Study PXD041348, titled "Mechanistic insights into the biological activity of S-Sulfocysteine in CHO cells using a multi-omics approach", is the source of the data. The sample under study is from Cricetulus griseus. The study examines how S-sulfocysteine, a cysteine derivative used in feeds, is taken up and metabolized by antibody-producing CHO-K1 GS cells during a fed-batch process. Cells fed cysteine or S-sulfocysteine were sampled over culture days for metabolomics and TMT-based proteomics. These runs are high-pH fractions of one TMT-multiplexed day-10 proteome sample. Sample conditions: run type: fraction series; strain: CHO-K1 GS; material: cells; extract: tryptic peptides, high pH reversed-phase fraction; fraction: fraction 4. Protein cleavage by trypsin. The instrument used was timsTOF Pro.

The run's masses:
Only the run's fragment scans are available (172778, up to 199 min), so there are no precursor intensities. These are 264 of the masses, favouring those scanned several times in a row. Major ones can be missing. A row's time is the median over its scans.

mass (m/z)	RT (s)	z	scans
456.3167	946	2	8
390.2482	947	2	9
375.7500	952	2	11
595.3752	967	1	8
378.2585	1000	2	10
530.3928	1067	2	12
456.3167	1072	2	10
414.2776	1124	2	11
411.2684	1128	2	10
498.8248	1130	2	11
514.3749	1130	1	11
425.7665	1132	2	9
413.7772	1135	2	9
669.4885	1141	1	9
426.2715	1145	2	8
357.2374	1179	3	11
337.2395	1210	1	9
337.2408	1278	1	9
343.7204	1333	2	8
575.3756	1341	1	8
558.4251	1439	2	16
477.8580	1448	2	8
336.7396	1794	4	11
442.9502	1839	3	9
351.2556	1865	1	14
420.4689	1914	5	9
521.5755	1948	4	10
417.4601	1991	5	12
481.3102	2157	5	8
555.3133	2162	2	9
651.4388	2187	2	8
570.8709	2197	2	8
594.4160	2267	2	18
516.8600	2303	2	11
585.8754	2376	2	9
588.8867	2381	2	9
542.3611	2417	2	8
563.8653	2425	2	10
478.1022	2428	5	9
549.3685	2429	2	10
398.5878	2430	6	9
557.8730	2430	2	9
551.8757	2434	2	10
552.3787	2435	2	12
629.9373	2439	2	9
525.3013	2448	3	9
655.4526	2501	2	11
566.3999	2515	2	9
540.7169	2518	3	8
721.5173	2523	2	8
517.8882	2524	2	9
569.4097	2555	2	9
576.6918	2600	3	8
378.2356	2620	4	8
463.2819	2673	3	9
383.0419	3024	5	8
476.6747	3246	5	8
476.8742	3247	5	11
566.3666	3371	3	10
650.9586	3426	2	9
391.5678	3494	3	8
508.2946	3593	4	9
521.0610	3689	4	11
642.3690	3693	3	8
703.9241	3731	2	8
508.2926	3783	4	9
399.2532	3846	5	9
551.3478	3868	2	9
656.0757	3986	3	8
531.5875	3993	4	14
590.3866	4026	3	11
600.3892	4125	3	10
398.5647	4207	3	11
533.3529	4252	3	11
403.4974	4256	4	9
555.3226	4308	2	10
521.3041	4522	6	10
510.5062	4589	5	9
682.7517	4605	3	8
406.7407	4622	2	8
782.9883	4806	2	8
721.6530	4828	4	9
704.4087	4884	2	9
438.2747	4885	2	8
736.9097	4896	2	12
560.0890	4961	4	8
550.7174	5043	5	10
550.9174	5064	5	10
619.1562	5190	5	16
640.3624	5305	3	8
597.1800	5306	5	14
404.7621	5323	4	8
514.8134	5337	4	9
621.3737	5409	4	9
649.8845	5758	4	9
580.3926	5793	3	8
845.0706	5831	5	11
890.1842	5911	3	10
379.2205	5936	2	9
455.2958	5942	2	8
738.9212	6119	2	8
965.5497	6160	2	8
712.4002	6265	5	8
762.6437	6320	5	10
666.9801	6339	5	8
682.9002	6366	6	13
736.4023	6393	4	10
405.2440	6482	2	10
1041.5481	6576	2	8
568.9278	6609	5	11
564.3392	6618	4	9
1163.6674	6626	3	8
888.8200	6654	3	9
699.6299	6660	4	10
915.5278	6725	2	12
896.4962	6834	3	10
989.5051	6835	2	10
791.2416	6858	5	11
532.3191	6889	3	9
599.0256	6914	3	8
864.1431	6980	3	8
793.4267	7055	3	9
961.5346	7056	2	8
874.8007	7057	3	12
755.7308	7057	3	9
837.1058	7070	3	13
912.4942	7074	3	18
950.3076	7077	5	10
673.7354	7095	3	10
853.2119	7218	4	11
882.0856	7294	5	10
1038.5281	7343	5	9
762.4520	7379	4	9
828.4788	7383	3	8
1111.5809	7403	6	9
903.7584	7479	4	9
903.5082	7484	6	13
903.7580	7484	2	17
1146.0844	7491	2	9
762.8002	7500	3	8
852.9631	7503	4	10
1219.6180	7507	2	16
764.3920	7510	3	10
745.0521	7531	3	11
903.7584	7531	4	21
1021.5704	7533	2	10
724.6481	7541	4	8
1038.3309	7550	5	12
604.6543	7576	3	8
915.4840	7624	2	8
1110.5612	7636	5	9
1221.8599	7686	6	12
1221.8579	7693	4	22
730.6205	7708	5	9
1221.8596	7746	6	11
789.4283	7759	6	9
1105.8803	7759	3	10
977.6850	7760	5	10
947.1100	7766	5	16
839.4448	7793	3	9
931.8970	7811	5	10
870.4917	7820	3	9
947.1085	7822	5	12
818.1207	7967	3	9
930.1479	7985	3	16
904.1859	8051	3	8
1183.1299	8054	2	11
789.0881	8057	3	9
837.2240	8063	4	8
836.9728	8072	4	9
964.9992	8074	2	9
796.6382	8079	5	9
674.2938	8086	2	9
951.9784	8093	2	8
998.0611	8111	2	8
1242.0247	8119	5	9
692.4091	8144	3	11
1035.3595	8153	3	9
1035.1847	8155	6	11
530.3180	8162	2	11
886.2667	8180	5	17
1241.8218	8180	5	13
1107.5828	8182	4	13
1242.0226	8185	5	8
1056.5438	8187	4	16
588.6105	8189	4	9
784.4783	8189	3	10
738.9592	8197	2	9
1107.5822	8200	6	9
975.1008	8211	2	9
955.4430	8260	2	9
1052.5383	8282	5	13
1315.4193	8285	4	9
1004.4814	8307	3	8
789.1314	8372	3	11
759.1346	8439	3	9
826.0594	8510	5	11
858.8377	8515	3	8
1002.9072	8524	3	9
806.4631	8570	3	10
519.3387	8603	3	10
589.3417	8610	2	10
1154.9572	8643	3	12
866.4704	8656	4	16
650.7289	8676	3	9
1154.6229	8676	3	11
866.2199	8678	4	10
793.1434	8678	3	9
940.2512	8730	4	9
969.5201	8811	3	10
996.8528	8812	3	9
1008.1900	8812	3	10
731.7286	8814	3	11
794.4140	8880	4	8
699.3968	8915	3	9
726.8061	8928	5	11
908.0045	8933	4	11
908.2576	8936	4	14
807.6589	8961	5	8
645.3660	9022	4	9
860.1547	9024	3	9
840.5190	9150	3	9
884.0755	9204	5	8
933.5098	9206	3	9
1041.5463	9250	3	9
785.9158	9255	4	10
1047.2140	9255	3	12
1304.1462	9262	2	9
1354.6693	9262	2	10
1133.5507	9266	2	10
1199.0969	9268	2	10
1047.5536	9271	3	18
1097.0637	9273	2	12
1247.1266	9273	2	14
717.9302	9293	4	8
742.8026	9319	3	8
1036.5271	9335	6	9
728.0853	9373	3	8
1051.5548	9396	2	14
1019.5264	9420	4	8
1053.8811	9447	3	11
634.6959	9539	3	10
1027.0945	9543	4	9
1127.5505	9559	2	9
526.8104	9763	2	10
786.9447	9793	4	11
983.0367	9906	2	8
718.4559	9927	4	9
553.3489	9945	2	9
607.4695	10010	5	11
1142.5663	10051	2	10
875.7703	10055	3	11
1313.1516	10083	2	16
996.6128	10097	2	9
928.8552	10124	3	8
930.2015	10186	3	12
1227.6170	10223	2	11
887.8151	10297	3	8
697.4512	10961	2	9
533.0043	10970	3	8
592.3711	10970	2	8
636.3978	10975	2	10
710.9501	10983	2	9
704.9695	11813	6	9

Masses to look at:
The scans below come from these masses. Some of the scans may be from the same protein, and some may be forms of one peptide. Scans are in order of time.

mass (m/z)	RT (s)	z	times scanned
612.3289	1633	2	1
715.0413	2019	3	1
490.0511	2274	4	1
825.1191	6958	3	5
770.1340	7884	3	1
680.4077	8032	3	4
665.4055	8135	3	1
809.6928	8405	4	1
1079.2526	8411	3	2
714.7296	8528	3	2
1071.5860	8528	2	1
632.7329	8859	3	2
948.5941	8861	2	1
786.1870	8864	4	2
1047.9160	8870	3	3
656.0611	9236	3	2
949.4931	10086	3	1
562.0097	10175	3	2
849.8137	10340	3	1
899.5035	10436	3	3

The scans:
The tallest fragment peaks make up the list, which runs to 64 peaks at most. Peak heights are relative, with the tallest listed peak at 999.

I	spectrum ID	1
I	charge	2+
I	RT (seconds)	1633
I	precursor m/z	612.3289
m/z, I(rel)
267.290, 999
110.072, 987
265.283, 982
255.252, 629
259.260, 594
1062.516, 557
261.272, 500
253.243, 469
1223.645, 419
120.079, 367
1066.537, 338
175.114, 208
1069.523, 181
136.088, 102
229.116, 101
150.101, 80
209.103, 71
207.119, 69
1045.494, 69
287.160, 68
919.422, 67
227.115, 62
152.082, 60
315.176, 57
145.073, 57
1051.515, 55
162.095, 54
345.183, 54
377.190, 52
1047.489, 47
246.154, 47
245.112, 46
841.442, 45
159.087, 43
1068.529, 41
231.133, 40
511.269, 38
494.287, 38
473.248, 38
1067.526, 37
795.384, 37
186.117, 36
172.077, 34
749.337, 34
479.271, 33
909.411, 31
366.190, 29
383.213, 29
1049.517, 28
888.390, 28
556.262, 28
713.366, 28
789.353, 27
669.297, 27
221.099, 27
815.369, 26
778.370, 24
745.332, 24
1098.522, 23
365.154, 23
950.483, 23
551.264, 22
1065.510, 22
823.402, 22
Potential peptides:
1. (+304.21)-SSFSQHAR, 98%
From: Prelamin-A/C (Lmna, A0A9J7J7R1)
Peak identities: 175.114 [y(1)], 246.154 [y(2)], 383.213 [y(3)], 511.269 [y(4)], 479.271 [b(2)], 713.366 [b(4)], 841.442 [b(5)], 1049.517 [b(7)], 366.190 [y(3)-NH3], 815.369 [y(7)-NH3], 110.072 [H immonium], 120.079 [F immonium]

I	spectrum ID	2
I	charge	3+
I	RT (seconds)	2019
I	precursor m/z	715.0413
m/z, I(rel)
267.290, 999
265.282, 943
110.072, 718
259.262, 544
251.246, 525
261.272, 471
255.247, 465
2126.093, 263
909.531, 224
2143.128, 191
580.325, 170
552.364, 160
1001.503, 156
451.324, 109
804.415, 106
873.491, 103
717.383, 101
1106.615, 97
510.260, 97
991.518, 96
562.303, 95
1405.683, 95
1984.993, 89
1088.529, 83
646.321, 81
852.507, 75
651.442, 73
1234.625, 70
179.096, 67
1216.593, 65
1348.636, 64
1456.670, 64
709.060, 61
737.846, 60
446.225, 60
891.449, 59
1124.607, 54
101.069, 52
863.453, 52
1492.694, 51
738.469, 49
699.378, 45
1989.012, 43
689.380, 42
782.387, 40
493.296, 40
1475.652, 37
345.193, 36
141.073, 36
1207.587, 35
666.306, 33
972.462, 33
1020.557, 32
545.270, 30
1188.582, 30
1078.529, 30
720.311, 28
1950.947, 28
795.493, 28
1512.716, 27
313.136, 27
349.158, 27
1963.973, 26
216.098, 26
Potential peptides:
1. (+304.21)-TSSHSSQSQGGGSVTK(+304.21), 99%
From: Prelamin-A/C (Lmna, A0A9J7J7R1)
Peak identities: 451.324 [y(1)], 552.364 [y(2)], 651.442 [y(3)], 738.469 [y(4)], 795.493 [y(5)], 852.507 [y(6)], 909.531 [y(7)], 1124.607 [y(9)], 493.296 [b(2)], 580.325 [b(3)], 717.383 [b(4)], 804.415 [b(5)], 891.449 [b(6)], 446.225 [b(6)²⁺], 510.260 [b(7)²⁺], 646.321 [b(10)²⁺], 1348.636 [b(11)], 1405.683 [b(12)], 1492.694 [b(13)], 1020.557 [y(8)-NH3], 1106.615 [y(9)-H2O], 699.378 [b(4)-H2O], 1001.503 [b(7)-H2O], 1088.529 [b(8)-H2O], 545.270 [b(8)-NH3²⁺], 1216.593 [b(9)-H2O], 666.306 [b(11)-NH3²⁺], 1475.652 [b(13)-NH3], 737.846 [b(13)-H2O²⁺], 863.453 [a(6)], 2143.128 [p], 110.072 [H immonium]

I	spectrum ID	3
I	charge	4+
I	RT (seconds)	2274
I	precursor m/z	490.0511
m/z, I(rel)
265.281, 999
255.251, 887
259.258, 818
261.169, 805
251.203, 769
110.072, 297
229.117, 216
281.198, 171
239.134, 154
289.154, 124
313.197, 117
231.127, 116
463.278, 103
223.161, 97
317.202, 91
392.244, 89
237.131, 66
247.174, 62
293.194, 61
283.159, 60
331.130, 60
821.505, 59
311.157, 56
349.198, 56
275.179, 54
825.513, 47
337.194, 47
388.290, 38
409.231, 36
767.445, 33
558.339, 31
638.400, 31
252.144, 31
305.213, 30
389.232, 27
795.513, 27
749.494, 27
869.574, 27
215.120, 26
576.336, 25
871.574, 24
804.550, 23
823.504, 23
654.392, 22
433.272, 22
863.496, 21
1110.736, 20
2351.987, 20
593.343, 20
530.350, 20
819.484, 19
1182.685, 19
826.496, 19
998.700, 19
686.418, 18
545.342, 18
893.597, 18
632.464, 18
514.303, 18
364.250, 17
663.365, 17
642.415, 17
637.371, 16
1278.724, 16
Potential peptides: no confident match

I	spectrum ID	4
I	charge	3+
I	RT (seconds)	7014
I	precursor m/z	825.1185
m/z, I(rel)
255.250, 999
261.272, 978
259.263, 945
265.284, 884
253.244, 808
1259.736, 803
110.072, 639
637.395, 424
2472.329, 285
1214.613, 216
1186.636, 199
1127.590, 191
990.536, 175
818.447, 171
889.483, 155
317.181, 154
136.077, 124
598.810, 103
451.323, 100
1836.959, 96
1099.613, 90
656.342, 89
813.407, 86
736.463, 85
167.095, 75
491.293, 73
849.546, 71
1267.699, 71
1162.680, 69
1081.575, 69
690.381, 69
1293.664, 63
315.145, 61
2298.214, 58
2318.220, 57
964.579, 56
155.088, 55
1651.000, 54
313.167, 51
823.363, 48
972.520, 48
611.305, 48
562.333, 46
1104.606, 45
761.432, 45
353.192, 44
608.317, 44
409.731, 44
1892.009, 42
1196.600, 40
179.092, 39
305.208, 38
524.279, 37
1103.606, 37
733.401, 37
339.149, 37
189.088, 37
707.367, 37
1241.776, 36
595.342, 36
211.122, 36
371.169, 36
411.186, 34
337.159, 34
Potential peptides:
1. (+304.21)-WAAGAGATHSPPTDLVWK(+304.21), 99%
From: Prelamin-A/C (Lmna, A0A9J7J7R1)
Peak identities: 451.323 [y(1)], 637.395 [y(2)], 736.463 [y(3)], 849.546 [y(4)], 964.579 [y(5)], 1162.680 [y(7)], 1259.736 [y(8)], 491.293 [b(1)], 562.333 [b(2)], 690.381 [b(4)], 761.432 [b(5)], 818.447 [b(6)], 889.483 [b(7)], 990.536 [b(8)], 1127.590 [b(9)], 1214.613 [b(10)], 656.342 [b(11)²⁺], 1836.959 [b(16)], 733.401 [y(10)-H2O²⁺], 972.520 [b(8)-H2O], 1196.600 [b(10)-H2O], 598.810 [b(10)-H2O²⁺], 1293.664 [b(11)-H2O], 1186.636 [a(10)], 411.186 [int. PPTD], 110.072 [H immonium]

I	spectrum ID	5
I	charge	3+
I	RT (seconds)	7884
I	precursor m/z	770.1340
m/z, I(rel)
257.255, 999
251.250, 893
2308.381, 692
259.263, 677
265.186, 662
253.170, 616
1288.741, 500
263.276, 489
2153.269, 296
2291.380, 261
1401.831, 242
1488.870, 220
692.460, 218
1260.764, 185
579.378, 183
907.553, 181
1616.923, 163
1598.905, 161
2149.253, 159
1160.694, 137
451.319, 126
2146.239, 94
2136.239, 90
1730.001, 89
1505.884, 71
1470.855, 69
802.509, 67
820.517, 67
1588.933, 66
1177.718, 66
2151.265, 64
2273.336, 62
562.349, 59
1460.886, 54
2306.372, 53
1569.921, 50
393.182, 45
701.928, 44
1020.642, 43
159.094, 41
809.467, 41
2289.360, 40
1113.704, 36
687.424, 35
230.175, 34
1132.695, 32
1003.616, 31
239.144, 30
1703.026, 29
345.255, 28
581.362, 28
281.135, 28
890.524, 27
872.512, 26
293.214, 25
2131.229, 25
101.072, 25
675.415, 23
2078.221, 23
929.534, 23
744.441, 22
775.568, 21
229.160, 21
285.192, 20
Potential peptides:
1. (+304.21)-IRIDSLSAQLSQLQK(+304.21), 99%
From: Prelamin-A/C (Lmna, A0A9J7J7R1)
Peak identities: 451.319 [y(1)], 579.378 [y(2)], 692.460 [y(3)], 820.517 [y(4)], 907.553 [y(5)], 1020.642 [y(6)], 802.509 [b(4)], 1160.694 [b(8)], 1288.741 [b(9)], 1401.831 [b(10)], 1488.870 [b(11)], 1616.923 [b(12)], 1730.001 [b(13)], 929.534 [b(14)²⁺], 562.349 [y(2)-NH3], 890.524 [y(5)-NH3], 1003.616 [y(6)-NH3], 872.512 [b(5)-NH3], 1470.855 [b(11)-H2O], 1598.905 [b(12)-H2O], 1132.695 [a(8)], 1260.764 [a(9)], 1588.933 [a(12)], 2308.381 [p], 101.072 [Q immonium]

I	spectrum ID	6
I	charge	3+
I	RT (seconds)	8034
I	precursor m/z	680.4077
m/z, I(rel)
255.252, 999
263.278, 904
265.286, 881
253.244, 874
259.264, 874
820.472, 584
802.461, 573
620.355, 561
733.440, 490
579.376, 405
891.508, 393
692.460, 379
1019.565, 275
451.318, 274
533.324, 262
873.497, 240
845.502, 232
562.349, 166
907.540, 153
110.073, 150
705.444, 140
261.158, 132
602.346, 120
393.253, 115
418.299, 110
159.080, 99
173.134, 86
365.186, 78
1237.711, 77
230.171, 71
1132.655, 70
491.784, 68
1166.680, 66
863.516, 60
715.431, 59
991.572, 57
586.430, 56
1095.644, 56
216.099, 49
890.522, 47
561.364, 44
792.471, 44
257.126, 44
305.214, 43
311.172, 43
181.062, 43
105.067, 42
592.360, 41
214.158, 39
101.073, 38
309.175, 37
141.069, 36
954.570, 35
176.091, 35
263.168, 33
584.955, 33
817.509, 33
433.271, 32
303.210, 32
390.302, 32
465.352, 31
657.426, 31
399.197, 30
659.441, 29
Compared with scan 5, this peptide measures about 269.18 Da lighter. Recurring here: scan 5's y(1), y(2) and y(3). Shifted by that mass: that scan's b(4) to 533.324 (b(2) here), b(8) to 891.508 (b(6) here), b(9) to 1019.565 (b(7) here), b(10) to 1132.655 (b(8) here).
Potential peptides:
1. (+304.21)-IDSLSAQLSQLQK(+304.21), 99%
From: Prelamin-A/C (Lmna, A0A9J7J7R1)
Peak identities: 451.318 [y(1)], 579.376 [y(2)], 692.460 [y(3)], 418.299 [b(1)], 533.324 [b(2)], 620.355 [b(3)], 733.440 [b(4)], 820.472 [b(5)], 891.508 [b(6)], 1019.565 [b(7)], 1132.655 [b(8)], 561.364 [y(2)-H2O], 562.349 [y(2)-NH3], 890.522 [y(5)-NH3], 602.346 [b(3)-H2O], 715.431 [b(4)-H2O], 802.461 [b(5)-H2O], 873.497 [b(6)-H2O], 390.302 [a(1)], 592.360 [a(3)], 705.444 [a(4)], 792.471 [a(5)], 863.516 [a(6)], 991.572 [a(7)], 216.099 [int. SQ], 305.214 [tag ion]

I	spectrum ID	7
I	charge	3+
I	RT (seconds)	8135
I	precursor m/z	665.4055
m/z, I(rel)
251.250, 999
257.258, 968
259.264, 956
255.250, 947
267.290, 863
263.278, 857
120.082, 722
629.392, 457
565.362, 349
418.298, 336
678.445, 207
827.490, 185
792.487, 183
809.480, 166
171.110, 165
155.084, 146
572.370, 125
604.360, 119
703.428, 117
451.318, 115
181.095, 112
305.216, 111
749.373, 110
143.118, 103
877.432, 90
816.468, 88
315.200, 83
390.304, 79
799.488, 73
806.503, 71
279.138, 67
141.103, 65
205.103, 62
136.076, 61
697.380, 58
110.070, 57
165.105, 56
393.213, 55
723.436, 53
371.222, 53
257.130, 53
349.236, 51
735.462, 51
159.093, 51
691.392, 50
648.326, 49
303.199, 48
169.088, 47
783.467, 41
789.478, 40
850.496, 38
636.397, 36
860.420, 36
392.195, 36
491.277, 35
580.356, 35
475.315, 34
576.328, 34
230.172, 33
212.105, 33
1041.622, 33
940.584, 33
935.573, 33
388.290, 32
Potential peptides:
1. (+304.21)-LPGGPTLTFQINK(+304.21), 99%
From: Peter pan homolog (LOC100772531, A0A8C2M7D9)
Peak identities: 451.318 [y(1)], 565.362 [y(2)], 678.445 [y(3)], 806.503 [y(4)], 418.298 [b(1)], 572.370 [b(3)], 629.392 [b(4)], 827.490 [b(6)], 940.584 [b(7)], 1041.622 [b(8)], 789.478 [y(4)-NH3], 809.480 [b(6)-H2O], 390.304 [a(1)], 120.082 [F immonium], 305.216 [tag ion]
Likely co-fragmented peptide: (+304.21)-LFIGGLNVQTSESGLR (3+, m/z 665.71): 648.326 [y(6)], 749.373 [y(7)], 792.487 [b(5)], 877.432 [y(8)]

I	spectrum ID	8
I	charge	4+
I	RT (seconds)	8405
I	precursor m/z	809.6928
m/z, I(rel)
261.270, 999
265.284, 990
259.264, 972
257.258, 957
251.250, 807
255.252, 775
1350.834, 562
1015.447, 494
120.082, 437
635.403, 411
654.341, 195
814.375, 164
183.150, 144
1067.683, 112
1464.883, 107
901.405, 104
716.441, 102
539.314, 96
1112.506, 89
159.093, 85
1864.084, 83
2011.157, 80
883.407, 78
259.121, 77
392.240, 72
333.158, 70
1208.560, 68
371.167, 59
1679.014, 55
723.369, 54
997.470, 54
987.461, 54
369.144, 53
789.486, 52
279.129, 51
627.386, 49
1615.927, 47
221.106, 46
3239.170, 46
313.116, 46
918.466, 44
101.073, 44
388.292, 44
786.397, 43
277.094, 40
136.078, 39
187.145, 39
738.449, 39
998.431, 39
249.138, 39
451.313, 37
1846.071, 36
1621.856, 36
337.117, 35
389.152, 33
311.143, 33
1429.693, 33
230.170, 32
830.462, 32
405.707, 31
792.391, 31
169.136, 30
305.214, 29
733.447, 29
Potential peptides:
1. (+304.21)-SFDC(+57.02)SNPLFGQTLNPWK(+304.21)PSK(+304.21), 99%
From: Fatty-acid amide hydrolase 1 (Faah, G3GYM8)
Peak identities: 451.313 [y(1)], 635.403 [y(3)], 1350.834 [y(6)], 1464.883 [y(7)], 789.486 [y(8)²⁺], 1679.014 [y(9)], 1864.084 [y(11)], 2011.157 [y(12)], 392.240 [b(1)], 539.314 [b(2)], 654.341 [b(3)], 814.375 [b(4)], 901.405 [b(5)], 1015.447 [b(6)], 1112.506 [b(7)], 1846.071 [y(11)-H2O], 998.431 [b(6)-NH3], 1208.560 [b(8)-NH3], 333.158 [int. FGQ], 716.441 [int. PWK(+304.21)], 120.082 [F immonium], 159.093 [W immonium], 305.214 [tag ion]

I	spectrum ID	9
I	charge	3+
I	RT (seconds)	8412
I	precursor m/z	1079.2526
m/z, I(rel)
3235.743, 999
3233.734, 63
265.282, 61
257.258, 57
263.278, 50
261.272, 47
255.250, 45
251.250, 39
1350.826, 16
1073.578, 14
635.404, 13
Potential peptides:
1. (+304.21)-SFDC(+57.02)SNPLFGQTLNPWK(+304.21)PSK(+304.21), 60%
From: Fatty-acid amide hydrolase 1 (Faah, G3GYM8), if the peptide is right
Peak identities: 635.404 [y(3)], 1350.826 [y(6)], 1073.578 [p-NH3³⁺], 3235.743 [p]

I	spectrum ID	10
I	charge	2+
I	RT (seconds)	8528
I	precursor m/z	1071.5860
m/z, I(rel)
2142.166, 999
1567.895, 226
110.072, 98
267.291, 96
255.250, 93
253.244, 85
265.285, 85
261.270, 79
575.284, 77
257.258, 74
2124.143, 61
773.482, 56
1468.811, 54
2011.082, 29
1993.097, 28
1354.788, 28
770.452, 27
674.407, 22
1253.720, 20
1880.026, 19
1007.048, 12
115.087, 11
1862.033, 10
Potential peptides:
1. (+304.21)-LQGAVPFVHTNVPQSML, 99%
From: Fatty-acid amide hydrolase 1 (Faah, G3GYM8)
Peak identities: 575.284 [y(5)], 674.407 [b(4)], 773.482 [b(5)], 1253.720 [b(9)], 1354.788 [b(10)], 1468.811 [b(11)], 1567.895 [b(12)], 1880.026 [b(15)], 2011.082 [b(16)], 1862.033 [b(15)-H2O], 1993.097 [b(16)-H2O], 2142.166 [p], 110.072 [H immonium]

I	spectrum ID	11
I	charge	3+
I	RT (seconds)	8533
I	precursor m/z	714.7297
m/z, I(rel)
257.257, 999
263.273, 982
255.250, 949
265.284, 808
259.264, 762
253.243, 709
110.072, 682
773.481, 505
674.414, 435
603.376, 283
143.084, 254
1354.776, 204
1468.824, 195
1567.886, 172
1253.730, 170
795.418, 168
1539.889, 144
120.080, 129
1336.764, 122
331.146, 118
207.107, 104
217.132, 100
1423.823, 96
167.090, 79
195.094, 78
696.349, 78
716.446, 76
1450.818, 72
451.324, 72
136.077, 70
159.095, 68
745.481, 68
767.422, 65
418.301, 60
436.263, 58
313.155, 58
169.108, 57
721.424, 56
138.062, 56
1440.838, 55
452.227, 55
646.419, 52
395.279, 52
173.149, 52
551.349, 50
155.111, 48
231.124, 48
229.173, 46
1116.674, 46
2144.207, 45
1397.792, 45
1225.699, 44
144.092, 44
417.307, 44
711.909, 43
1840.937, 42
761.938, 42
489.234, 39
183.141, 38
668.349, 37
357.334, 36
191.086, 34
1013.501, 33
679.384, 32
The same neutral mass as scan 10, at another charge and at about the same time. Recurring here: that scan's b(4), b(5), b(9), b(10), b(11) and b(12).
Potential peptides:
1. (+304.21)-LQGAVPFVHTNVPQSML, 99%
From: Fatty-acid amide hydrolase 1 (Faah, G3GYM8)
Peak identities: 418.301 [b(1)], 603.376 [b(3)], 674.414 [b(4)], 773.481 [b(5)], 1116.674 [b(8)], 1253.730 [b(9)], 1354.776 [b(10)], 1468.824 [b(11)], 1567.886 [b(12)], 1336.764 [b(10)-H2O], 1450.818 [b(11)-H2O], 646.419 [a(4)], 1539.889 [a(12)], 452.227 [int. VHTN], 696.349 [int. PFVHTN], 110.072 [H immonium], 120.080 [F immonium]

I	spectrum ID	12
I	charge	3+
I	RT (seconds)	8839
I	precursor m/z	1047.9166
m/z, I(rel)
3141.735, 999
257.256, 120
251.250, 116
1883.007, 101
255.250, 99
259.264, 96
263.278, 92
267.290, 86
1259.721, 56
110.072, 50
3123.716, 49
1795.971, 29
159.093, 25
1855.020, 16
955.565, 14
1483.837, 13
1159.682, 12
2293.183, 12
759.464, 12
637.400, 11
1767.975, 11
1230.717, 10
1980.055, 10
Compared with scan 4, the neutral mass is about 668.39 Da heavier. The peaks in common include scan 4's y(2) and y(8). Moved by the same mass: scan 4's b(1) to 1159.682 (b(8) here), b(2) to 1230.717 (b(9) here), b(9) to 1795.971 (b(16) here), b(10) to 1883.007 (b(17) here).
Potential peptides:
1. (+304.21)-AGQVVTIWAAGAGATHSPPTDLVWK(+304.21), 90%
From: Prelamin-A/C (Lmna, A0A9J7J7R1)
Peak identities: 637.400 [y(2)], 1259.721 [y(8)], 1483.837 [y(10)], 759.464 [b(5)], 1159.682 [b(8)], 1230.717 [b(9)], 1795.971 [b(16)], 1883.007 [b(17)], 1980.055 [b(18)], 2293.183 [b(21)], 1767.975 [a(16)], 1855.020 [a(17)], 3141.735 [p], 110.072 [H immonium], 159.093 [W immonium]

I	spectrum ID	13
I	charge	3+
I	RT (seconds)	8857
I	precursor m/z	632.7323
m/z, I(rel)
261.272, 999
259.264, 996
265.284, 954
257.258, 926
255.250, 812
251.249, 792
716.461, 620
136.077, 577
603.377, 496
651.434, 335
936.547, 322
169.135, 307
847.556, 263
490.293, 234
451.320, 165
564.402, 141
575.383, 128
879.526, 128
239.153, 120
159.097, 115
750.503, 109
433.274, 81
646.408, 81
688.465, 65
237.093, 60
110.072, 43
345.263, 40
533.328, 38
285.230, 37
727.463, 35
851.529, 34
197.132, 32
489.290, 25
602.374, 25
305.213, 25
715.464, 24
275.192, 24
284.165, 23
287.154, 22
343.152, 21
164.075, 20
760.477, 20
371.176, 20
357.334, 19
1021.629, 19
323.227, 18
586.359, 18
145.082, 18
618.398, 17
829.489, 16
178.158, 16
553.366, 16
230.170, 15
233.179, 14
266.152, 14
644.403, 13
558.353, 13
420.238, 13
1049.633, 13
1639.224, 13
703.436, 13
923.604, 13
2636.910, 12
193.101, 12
Potential peptides:
1. (+304.21)-QGLLYGIPVSLK(+304.21), 99%
From: Fatty-acid amide hydrolase 1 (Faah, G3GYM8)
Peak identities: 451.320 [y(1)], 564.402 [y(2)], 651.434 [y(3)], 750.503 [y(4)], 847.556 [y(5)], 433.274 [b(1)], 490.293 [b(2)], 603.377 [b(3)], 716.461 [b(4)], 879.526 [b(5)], 936.547 [b(6)], 1049.633 [b(7)], 575.383 [a(3)], 688.465 [a(4)], 851.529 [a(5)], 1021.629 [a(7)], 136.077 [Y immonium], 305.213 [tag ion]

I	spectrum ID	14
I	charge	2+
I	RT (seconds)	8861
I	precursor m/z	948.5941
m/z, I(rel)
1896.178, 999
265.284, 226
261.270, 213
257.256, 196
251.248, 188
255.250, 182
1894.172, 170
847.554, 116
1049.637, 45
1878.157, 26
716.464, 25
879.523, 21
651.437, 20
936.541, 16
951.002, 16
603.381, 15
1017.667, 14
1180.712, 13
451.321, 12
Same neutral mass as scan 13, in a different charge state and at about the same time. Recurring here: scan 13's b(3), b(4), b(5), b(6), b(7), y(1), y(3) and y(5).
Potential peptides:
1. (+304.21)-QGLLYGIPVSLK(+304.21), 90%
From: Fatty-acid amide hydrolase 1 (Faah, G3GYM8)
Peak identities: 451.321 [y(1)], 651.437 [y(3)], 847.554 [y(5)], 1017.667 [y(7)], 1180.712 [y(8)], 603.381 [b(3)], 716.464 [b(4)], 879.523 [b(5)], 936.541 [b(6)], 1049.637 [b(7)], 1896.178 [p]

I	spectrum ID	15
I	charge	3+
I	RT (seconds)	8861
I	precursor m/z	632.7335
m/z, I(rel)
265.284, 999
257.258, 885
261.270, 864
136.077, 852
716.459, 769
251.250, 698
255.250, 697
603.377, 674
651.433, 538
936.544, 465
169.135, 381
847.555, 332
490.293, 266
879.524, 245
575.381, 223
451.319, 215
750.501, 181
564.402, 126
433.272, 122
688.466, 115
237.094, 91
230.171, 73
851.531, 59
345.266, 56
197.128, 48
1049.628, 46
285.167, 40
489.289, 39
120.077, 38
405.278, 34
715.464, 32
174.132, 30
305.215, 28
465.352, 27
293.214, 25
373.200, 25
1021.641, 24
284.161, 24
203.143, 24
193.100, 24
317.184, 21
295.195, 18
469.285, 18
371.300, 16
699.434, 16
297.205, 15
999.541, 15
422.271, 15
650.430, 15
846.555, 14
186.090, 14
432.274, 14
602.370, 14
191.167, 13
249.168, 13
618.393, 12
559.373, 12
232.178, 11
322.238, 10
The same precursor as scan 13 and at about the same time. Recurring here: that scan's b(5), b(6), b(7), y(1), y(2), y(3), y(4) and y(5).
Potential peptides:
1. (+304.21)-QGLLYGIPVSLK(+304.21), 99%
From: Fatty-acid amide hydrolase 1 (Faah, G3GYM8)
Peak identities: 451.319 [y(1)], 564.402 [y(2)], 651.433 [y(3)], 750.501 [y(4)], 847.555 [y(5)], 433.272 [b(1)], 490.293 [b(2)], 603.377 [b(3)], 716.459 [b(4)], 879.524 [b(5)], 936.544 [b(6)], 1049.628 [b(7)], 699.434 [b(4)-NH3], 405.278 [a(1)], 575.381 [a(3)], 688.466 [a(4)], 851.531 [a(5)], 169.135 [int. PV-CO], 197.128 [int. PV], 284.161 [int. PVS], 136.077 [Y immonium], 305.215 [tag ion]

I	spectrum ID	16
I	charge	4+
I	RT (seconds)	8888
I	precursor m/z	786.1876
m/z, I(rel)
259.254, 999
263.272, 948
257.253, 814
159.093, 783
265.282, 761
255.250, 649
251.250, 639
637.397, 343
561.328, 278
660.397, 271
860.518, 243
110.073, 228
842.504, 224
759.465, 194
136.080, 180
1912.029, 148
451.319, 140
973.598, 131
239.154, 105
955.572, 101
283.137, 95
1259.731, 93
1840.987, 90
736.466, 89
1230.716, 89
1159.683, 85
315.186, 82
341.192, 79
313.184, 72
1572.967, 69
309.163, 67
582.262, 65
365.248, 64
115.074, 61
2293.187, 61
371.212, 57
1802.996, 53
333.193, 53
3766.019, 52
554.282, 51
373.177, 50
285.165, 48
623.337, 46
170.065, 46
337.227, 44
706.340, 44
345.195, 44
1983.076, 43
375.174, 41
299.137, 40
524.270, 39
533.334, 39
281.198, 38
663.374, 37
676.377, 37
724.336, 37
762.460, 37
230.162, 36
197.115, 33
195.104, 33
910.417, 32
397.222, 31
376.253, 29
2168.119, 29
The same neutral mass as scan 12, in a different charge state. Shared peaks include that scan's b(5), b(8), b(9), b(21), y(2) and y(8).
Potential peptides:
1. (+304.21)-AGQVVTIWAAGAGATHSPPTDLVWK(+304.21), 99%
From: Prelamin-A/C (Lmna, A0A9J7J7R1)
Peak identities: 451.319 [y(1)], 637.397 [y(2)], 736.466 [y(3)], 1259.731 [y(8)], 1840.987 [y(15)], 1912.029 [y(16)], 1983.076 [y(17)], 376.253 [b(1)], 561.328 [b(3)], 660.397 [b(4)], 759.465 [b(5)], 860.518 [b(6)], 973.598 [b(7)], 1159.683 [b(8)], 1230.716 [b(9)], 2293.187 [b(21)], 842.504 [b(6)-H2O], 955.572 [b(7)-H2O], 533.334 [a(3)], 524.270 [int. PPTDL], 623.337 [int. PPTDLV], 110.073 [H immonium], 159.093 [W immonium]

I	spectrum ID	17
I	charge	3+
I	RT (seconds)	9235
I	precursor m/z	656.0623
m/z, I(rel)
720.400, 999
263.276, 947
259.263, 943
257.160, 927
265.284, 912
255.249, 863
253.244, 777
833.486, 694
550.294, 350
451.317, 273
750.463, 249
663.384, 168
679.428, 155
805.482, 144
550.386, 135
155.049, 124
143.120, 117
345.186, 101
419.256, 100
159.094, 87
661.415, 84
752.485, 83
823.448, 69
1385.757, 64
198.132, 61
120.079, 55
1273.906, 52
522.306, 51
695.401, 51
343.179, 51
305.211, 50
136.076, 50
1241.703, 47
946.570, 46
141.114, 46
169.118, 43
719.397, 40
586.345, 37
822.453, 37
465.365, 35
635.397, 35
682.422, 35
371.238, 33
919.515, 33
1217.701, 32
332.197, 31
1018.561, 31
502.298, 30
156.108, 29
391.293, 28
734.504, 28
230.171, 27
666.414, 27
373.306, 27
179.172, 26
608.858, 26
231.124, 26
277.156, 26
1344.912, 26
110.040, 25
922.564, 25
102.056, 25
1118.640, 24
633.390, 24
Potential peptides:
1. (+304.21)-NMLGLLGNVAEVK(+304.21), 99%
From: Protein zer-1 homolog (A0A8C2LWC6)
Peak identities: 451.317 [y(1)], 550.386 [y(2)], 679.428 [y(3)], 750.463 [y(4)], 419.256 [b(1)], 550.294 [b(2)], 663.384 [b(3)], 720.400 [b(4)], 833.486 [b(5)], 946.570 [b(6)], 661.415 [y(3)-H2O], 522.306 [a(2)], 102.056 [E immonium], 305.211 [tag ion]

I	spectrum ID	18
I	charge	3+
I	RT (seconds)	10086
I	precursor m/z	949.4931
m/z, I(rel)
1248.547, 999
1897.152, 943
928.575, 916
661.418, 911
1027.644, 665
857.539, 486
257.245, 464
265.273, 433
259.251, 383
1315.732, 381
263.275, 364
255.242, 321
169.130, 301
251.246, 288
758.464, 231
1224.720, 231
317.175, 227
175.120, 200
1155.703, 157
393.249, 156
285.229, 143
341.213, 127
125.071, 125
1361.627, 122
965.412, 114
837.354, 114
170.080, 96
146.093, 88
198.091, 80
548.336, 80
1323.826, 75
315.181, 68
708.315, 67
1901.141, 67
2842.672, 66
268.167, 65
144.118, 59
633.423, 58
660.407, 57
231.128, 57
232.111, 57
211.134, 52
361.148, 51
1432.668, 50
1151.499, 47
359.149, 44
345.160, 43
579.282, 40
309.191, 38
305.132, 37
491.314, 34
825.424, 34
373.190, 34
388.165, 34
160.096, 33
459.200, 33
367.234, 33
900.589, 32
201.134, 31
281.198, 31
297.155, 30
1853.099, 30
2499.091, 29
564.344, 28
Potential peptides:
1. (+304.21)-SVGLPVAVQC(+57.02)VALPWQEEMC(+57.02)LR, 99%
From: Fatty-acid amide hydrolase 1 (Faah, G3GYM8)
Peak identities: 175.120 [y(1)], 708.315 [y(5)], 837.354 [y(6)], 965.412 [y(7)], 1151.499 [y(8)], 1248.547 [y(9)], 1361.627 [y(10)], 1432.668 [y(11)], 491.314 [b(2)], 548.336 [b(3)], 661.418 [b(4)], 758.464 [b(5)], 857.539 [b(6)], 928.575 [b(7)], 1027.644 [b(8)], 1155.703 [b(9)], 1315.732 [b(10)], 633.423 [a(4)], 268.167 [int. GLP], 367.234 [int. VGLP], 388.165 [int. VQC(+57.02)], 459.200 [int. AVQC(+57.02)]

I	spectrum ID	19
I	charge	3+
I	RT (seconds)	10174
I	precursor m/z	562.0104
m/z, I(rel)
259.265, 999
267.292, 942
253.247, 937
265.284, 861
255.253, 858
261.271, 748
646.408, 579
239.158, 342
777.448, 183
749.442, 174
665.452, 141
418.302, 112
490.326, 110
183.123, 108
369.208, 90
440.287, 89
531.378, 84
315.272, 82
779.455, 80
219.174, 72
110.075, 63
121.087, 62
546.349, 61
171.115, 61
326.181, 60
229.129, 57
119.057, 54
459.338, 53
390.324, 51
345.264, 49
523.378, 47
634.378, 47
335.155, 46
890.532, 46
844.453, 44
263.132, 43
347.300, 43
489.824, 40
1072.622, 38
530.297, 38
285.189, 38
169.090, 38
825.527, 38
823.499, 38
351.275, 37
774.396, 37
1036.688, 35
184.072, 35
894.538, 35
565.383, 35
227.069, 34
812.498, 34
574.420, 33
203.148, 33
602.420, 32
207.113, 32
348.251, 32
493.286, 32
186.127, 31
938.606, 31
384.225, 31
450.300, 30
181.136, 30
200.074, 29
Potential peptides:
1. (+304.21)-LLDMIETLK(+304.21), 90%
From: Phosphatidylcholine:ceramide cholinephosphotransferase 1 (H671_3g11298, A0A061IAB5)
Peak identities: 665.452 [y(3)], 418.302 [b(1)], 531.378 [b(2)], 646.408 [b(3)], 777.448 [b(4)], 890.532 [b(5)]

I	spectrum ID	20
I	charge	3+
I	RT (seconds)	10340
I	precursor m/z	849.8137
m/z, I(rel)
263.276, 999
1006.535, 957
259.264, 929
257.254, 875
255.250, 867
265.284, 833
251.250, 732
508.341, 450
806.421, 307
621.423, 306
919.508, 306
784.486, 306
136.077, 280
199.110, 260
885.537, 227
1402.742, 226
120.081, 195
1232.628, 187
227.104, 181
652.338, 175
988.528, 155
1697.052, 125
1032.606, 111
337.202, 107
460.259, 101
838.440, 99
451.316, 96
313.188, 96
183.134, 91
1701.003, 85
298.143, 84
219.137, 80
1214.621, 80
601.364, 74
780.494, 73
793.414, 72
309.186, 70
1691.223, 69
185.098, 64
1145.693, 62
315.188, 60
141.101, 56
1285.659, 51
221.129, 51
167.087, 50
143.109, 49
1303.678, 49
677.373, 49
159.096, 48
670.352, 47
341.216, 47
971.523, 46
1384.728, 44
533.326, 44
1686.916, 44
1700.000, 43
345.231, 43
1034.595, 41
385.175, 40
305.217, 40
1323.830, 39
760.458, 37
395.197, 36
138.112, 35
Potential peptides:
1. (+304.21)-LDSGELSPEAVLFTYLGK(+304.21), 99%
From: Fatty-acid amide hydrolase 1 (Faah, G3GYM8)
Peak identities: 451.316 [y(1)], 508.341 [y(2)], 621.423 [y(3)], 784.486 [y(4)], 885.537 [y(5)], 1032.606 [y(6)], 1145.693 [y(7)], 533.326 [b(2)], 677.373 [b(4)], 806.421 [b(5)], 919.508 [b(6)], 1006.535 [b(7)], 1232.628 [b(9)], 1303.678 [b(10)], 1402.742 [b(11)], 988.528 [b(7)-H2O], 1214.621 [b(9)-H2O], 1285.659 [b(10)-H2O], 1384.728 [b(11)-H2O], 120.081 [F immonium], 136.077 [Y immonium], 305.217 [tag ion]

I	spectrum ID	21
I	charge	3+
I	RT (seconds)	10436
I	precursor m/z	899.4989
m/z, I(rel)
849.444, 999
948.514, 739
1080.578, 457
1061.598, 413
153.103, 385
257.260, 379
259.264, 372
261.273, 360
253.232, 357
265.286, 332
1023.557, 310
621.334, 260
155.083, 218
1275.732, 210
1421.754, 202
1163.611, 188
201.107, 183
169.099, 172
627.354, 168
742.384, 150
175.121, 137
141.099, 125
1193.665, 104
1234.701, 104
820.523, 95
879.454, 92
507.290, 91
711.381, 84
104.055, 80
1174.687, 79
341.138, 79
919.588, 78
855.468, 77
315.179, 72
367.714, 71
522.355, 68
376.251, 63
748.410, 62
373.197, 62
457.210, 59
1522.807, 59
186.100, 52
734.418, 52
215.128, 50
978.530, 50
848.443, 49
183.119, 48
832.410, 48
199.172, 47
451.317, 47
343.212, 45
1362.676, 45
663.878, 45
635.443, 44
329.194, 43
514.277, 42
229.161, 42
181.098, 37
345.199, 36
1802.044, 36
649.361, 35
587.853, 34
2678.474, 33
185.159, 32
Potential peptides:
1. (+304.21)-AMNLDVLLTPMLGPALDLNAPGR, 99%
From: Fatty-acid amide hydrolase 1 (Faah, G3GYM8)
Peak identities: 175.121 [y(1)], 329.194 [y(3)], 514.277 [y(5)], 627.354 [y(6)], 742.384 [y(7)], 855.468 [y(8)], 1023.557 [y(10)], 1080.578 [y(11)], 1193.665 [y(12)], 1421.754 [y(14)], 711.381 [y(14)²⁺], 1522.807 [y(15)], 376.251 [b(1)], 507.290 [b(2)], 621.334 [b(3)], 734.418 [b(4)], 849.444 [b(5)], 948.514 [b(6)], 1061.598 [b(7)], 1174.687 [b(8)], 1275.732 [b(9)], 832.410 [b(5)-NH3], 155.083 [int. GP], 169.099 [int. PA], 104.055 [M immonium]

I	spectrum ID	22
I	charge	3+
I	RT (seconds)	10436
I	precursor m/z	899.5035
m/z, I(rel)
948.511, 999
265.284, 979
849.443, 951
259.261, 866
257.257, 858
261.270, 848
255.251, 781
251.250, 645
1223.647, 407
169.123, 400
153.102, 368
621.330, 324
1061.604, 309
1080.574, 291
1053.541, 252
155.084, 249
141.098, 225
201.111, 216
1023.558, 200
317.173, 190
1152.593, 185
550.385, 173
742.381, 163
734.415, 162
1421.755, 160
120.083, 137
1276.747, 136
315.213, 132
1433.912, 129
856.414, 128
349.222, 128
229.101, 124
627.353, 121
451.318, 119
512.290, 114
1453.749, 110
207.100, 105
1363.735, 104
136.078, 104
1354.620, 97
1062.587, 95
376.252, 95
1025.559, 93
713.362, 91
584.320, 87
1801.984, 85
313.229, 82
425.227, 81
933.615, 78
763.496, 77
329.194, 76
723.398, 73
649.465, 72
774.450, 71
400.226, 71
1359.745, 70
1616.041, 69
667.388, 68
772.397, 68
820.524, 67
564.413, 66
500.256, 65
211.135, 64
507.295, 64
Same precursor as scan 21 and at about the same time. Shared peaks include scan 21's b(6), b(7), y(3), y(6), y(7), y(10), y(11) and y(14).
Potential peptides:
1. (+304.21)-AMNLDVLLTPMLGPALDLNAPGR, 99%
From: Fatty-acid amide hydrolase 1 (Faah, G3GYM8)
Peak identities: 329.194 [y(3)], 400.226 [y(4)], 627.353 [y(6)], 742.381 [y(7)], 1023.558 [y(10)], 512.290 [y(10)²⁺], 1080.574 [y(11)], 1421.755 [y(14)], 376.252 [b(1)], 507.295 [b(2)], 621.330 [b(3)], 734.415 [b(4)], 849.443 [b(5)], 948.511 [b(6)], 1061.604 [b(7)], 1062.587 [y(11)-H2O], 1152.593 [y(22)-NH3²⁺]

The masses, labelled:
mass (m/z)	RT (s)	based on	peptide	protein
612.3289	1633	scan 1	(+304.21)-SSFSQHAR	Lmna
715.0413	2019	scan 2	(+304.21)-TSSHSSQSQGGGSVTK(+304.21)	Lmna
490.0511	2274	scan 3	not assigned	-
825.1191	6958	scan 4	(+304.21)-WAAGAGATHSPPTDLVWK(+304.21)	Lmna
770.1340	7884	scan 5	(+304.21)-IRIDSLSAQLSQLQK(+304.21)	Lmna
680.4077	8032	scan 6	(+304.21)-IDSLSAQLSQLQK(+304.21)	Lmna
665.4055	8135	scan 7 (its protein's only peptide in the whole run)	(+304.21)-LPGGPTLTFQINK(+304.21)	Peter pan homolog (A0A8C2M7D9) (rests on one peptide)
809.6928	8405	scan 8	(+304.21)-SFDC(+57.02)SNPLFGQTLNPWK(+304.21)PSK(+304.21)	Faah
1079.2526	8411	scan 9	(+304.21)-SFDC(+57.02)SNPLFGQTLNPWK(+304.21)PSK(+304.21) (uncertain)	Faah, if the peptide is right
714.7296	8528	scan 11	(+304.21)-LQGAVPFVHTNVPQSML	Faah
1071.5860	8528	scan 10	(+304.21)-LQGAVPFVHTNVPQSML	Faah
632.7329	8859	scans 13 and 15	(+304.21)-QGLLYGIPVSLK(+304.21)	Faah
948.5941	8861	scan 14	(+304.21)-QGLLYGIPVSLK(+304.21)	Faah
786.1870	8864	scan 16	(+304.21)-AGQVVTIWAAGAGATHSPPTDLVWK(+304.21)	Lmna
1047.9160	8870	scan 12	(+304.21)-AGQVVTIWAAGAGATHSPPTDLVWK(+304.21)	Lmna
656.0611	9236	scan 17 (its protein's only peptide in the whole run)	(+304.21)-NMLGLLGNVAEVK(+304.21)	Protein zer-1 homolog (A0A8C2LWC6) (rests on one peptide)
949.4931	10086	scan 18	(+304.21)-SVGLPVAVQC(+57.02)VALPWQEEMC(+57.02)LR	Faah
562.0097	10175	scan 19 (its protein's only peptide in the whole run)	(+304.21)-LLDMIETLK(+304.21)	Phosphatidylcholine:ceramide cholinephosphotransferase 1 (A0A061IAB5) (rests on one peptide)
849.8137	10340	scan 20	(+304.21)-LDSGELSPEAVLFTYLGK(+304.21)	Faah
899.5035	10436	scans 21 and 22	(+304.21)-AMNLDVLLTPMLGPALDLNAPGR	Faah

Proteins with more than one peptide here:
- Scans 1, 2, 4, 5, 6, 12 and 16: 6 peptides of Prelamin-A/C (Lmna, A0A9J7J7R1). These scans cover residues 347-361, 452-467, 478-485 and 541-565 of its 713 residues.
- Scans 8, 10, 11, 13, 14, 15, 18, 20, 21 and 22: 6 peptides of Fatty-acid amide hydrolase 1 (Faah, G3GYM8). These scans cover residues 86-103, 131-142, 176-212, 464-486 and 542-563 of its 579 residues. Scan 9 may belong here too.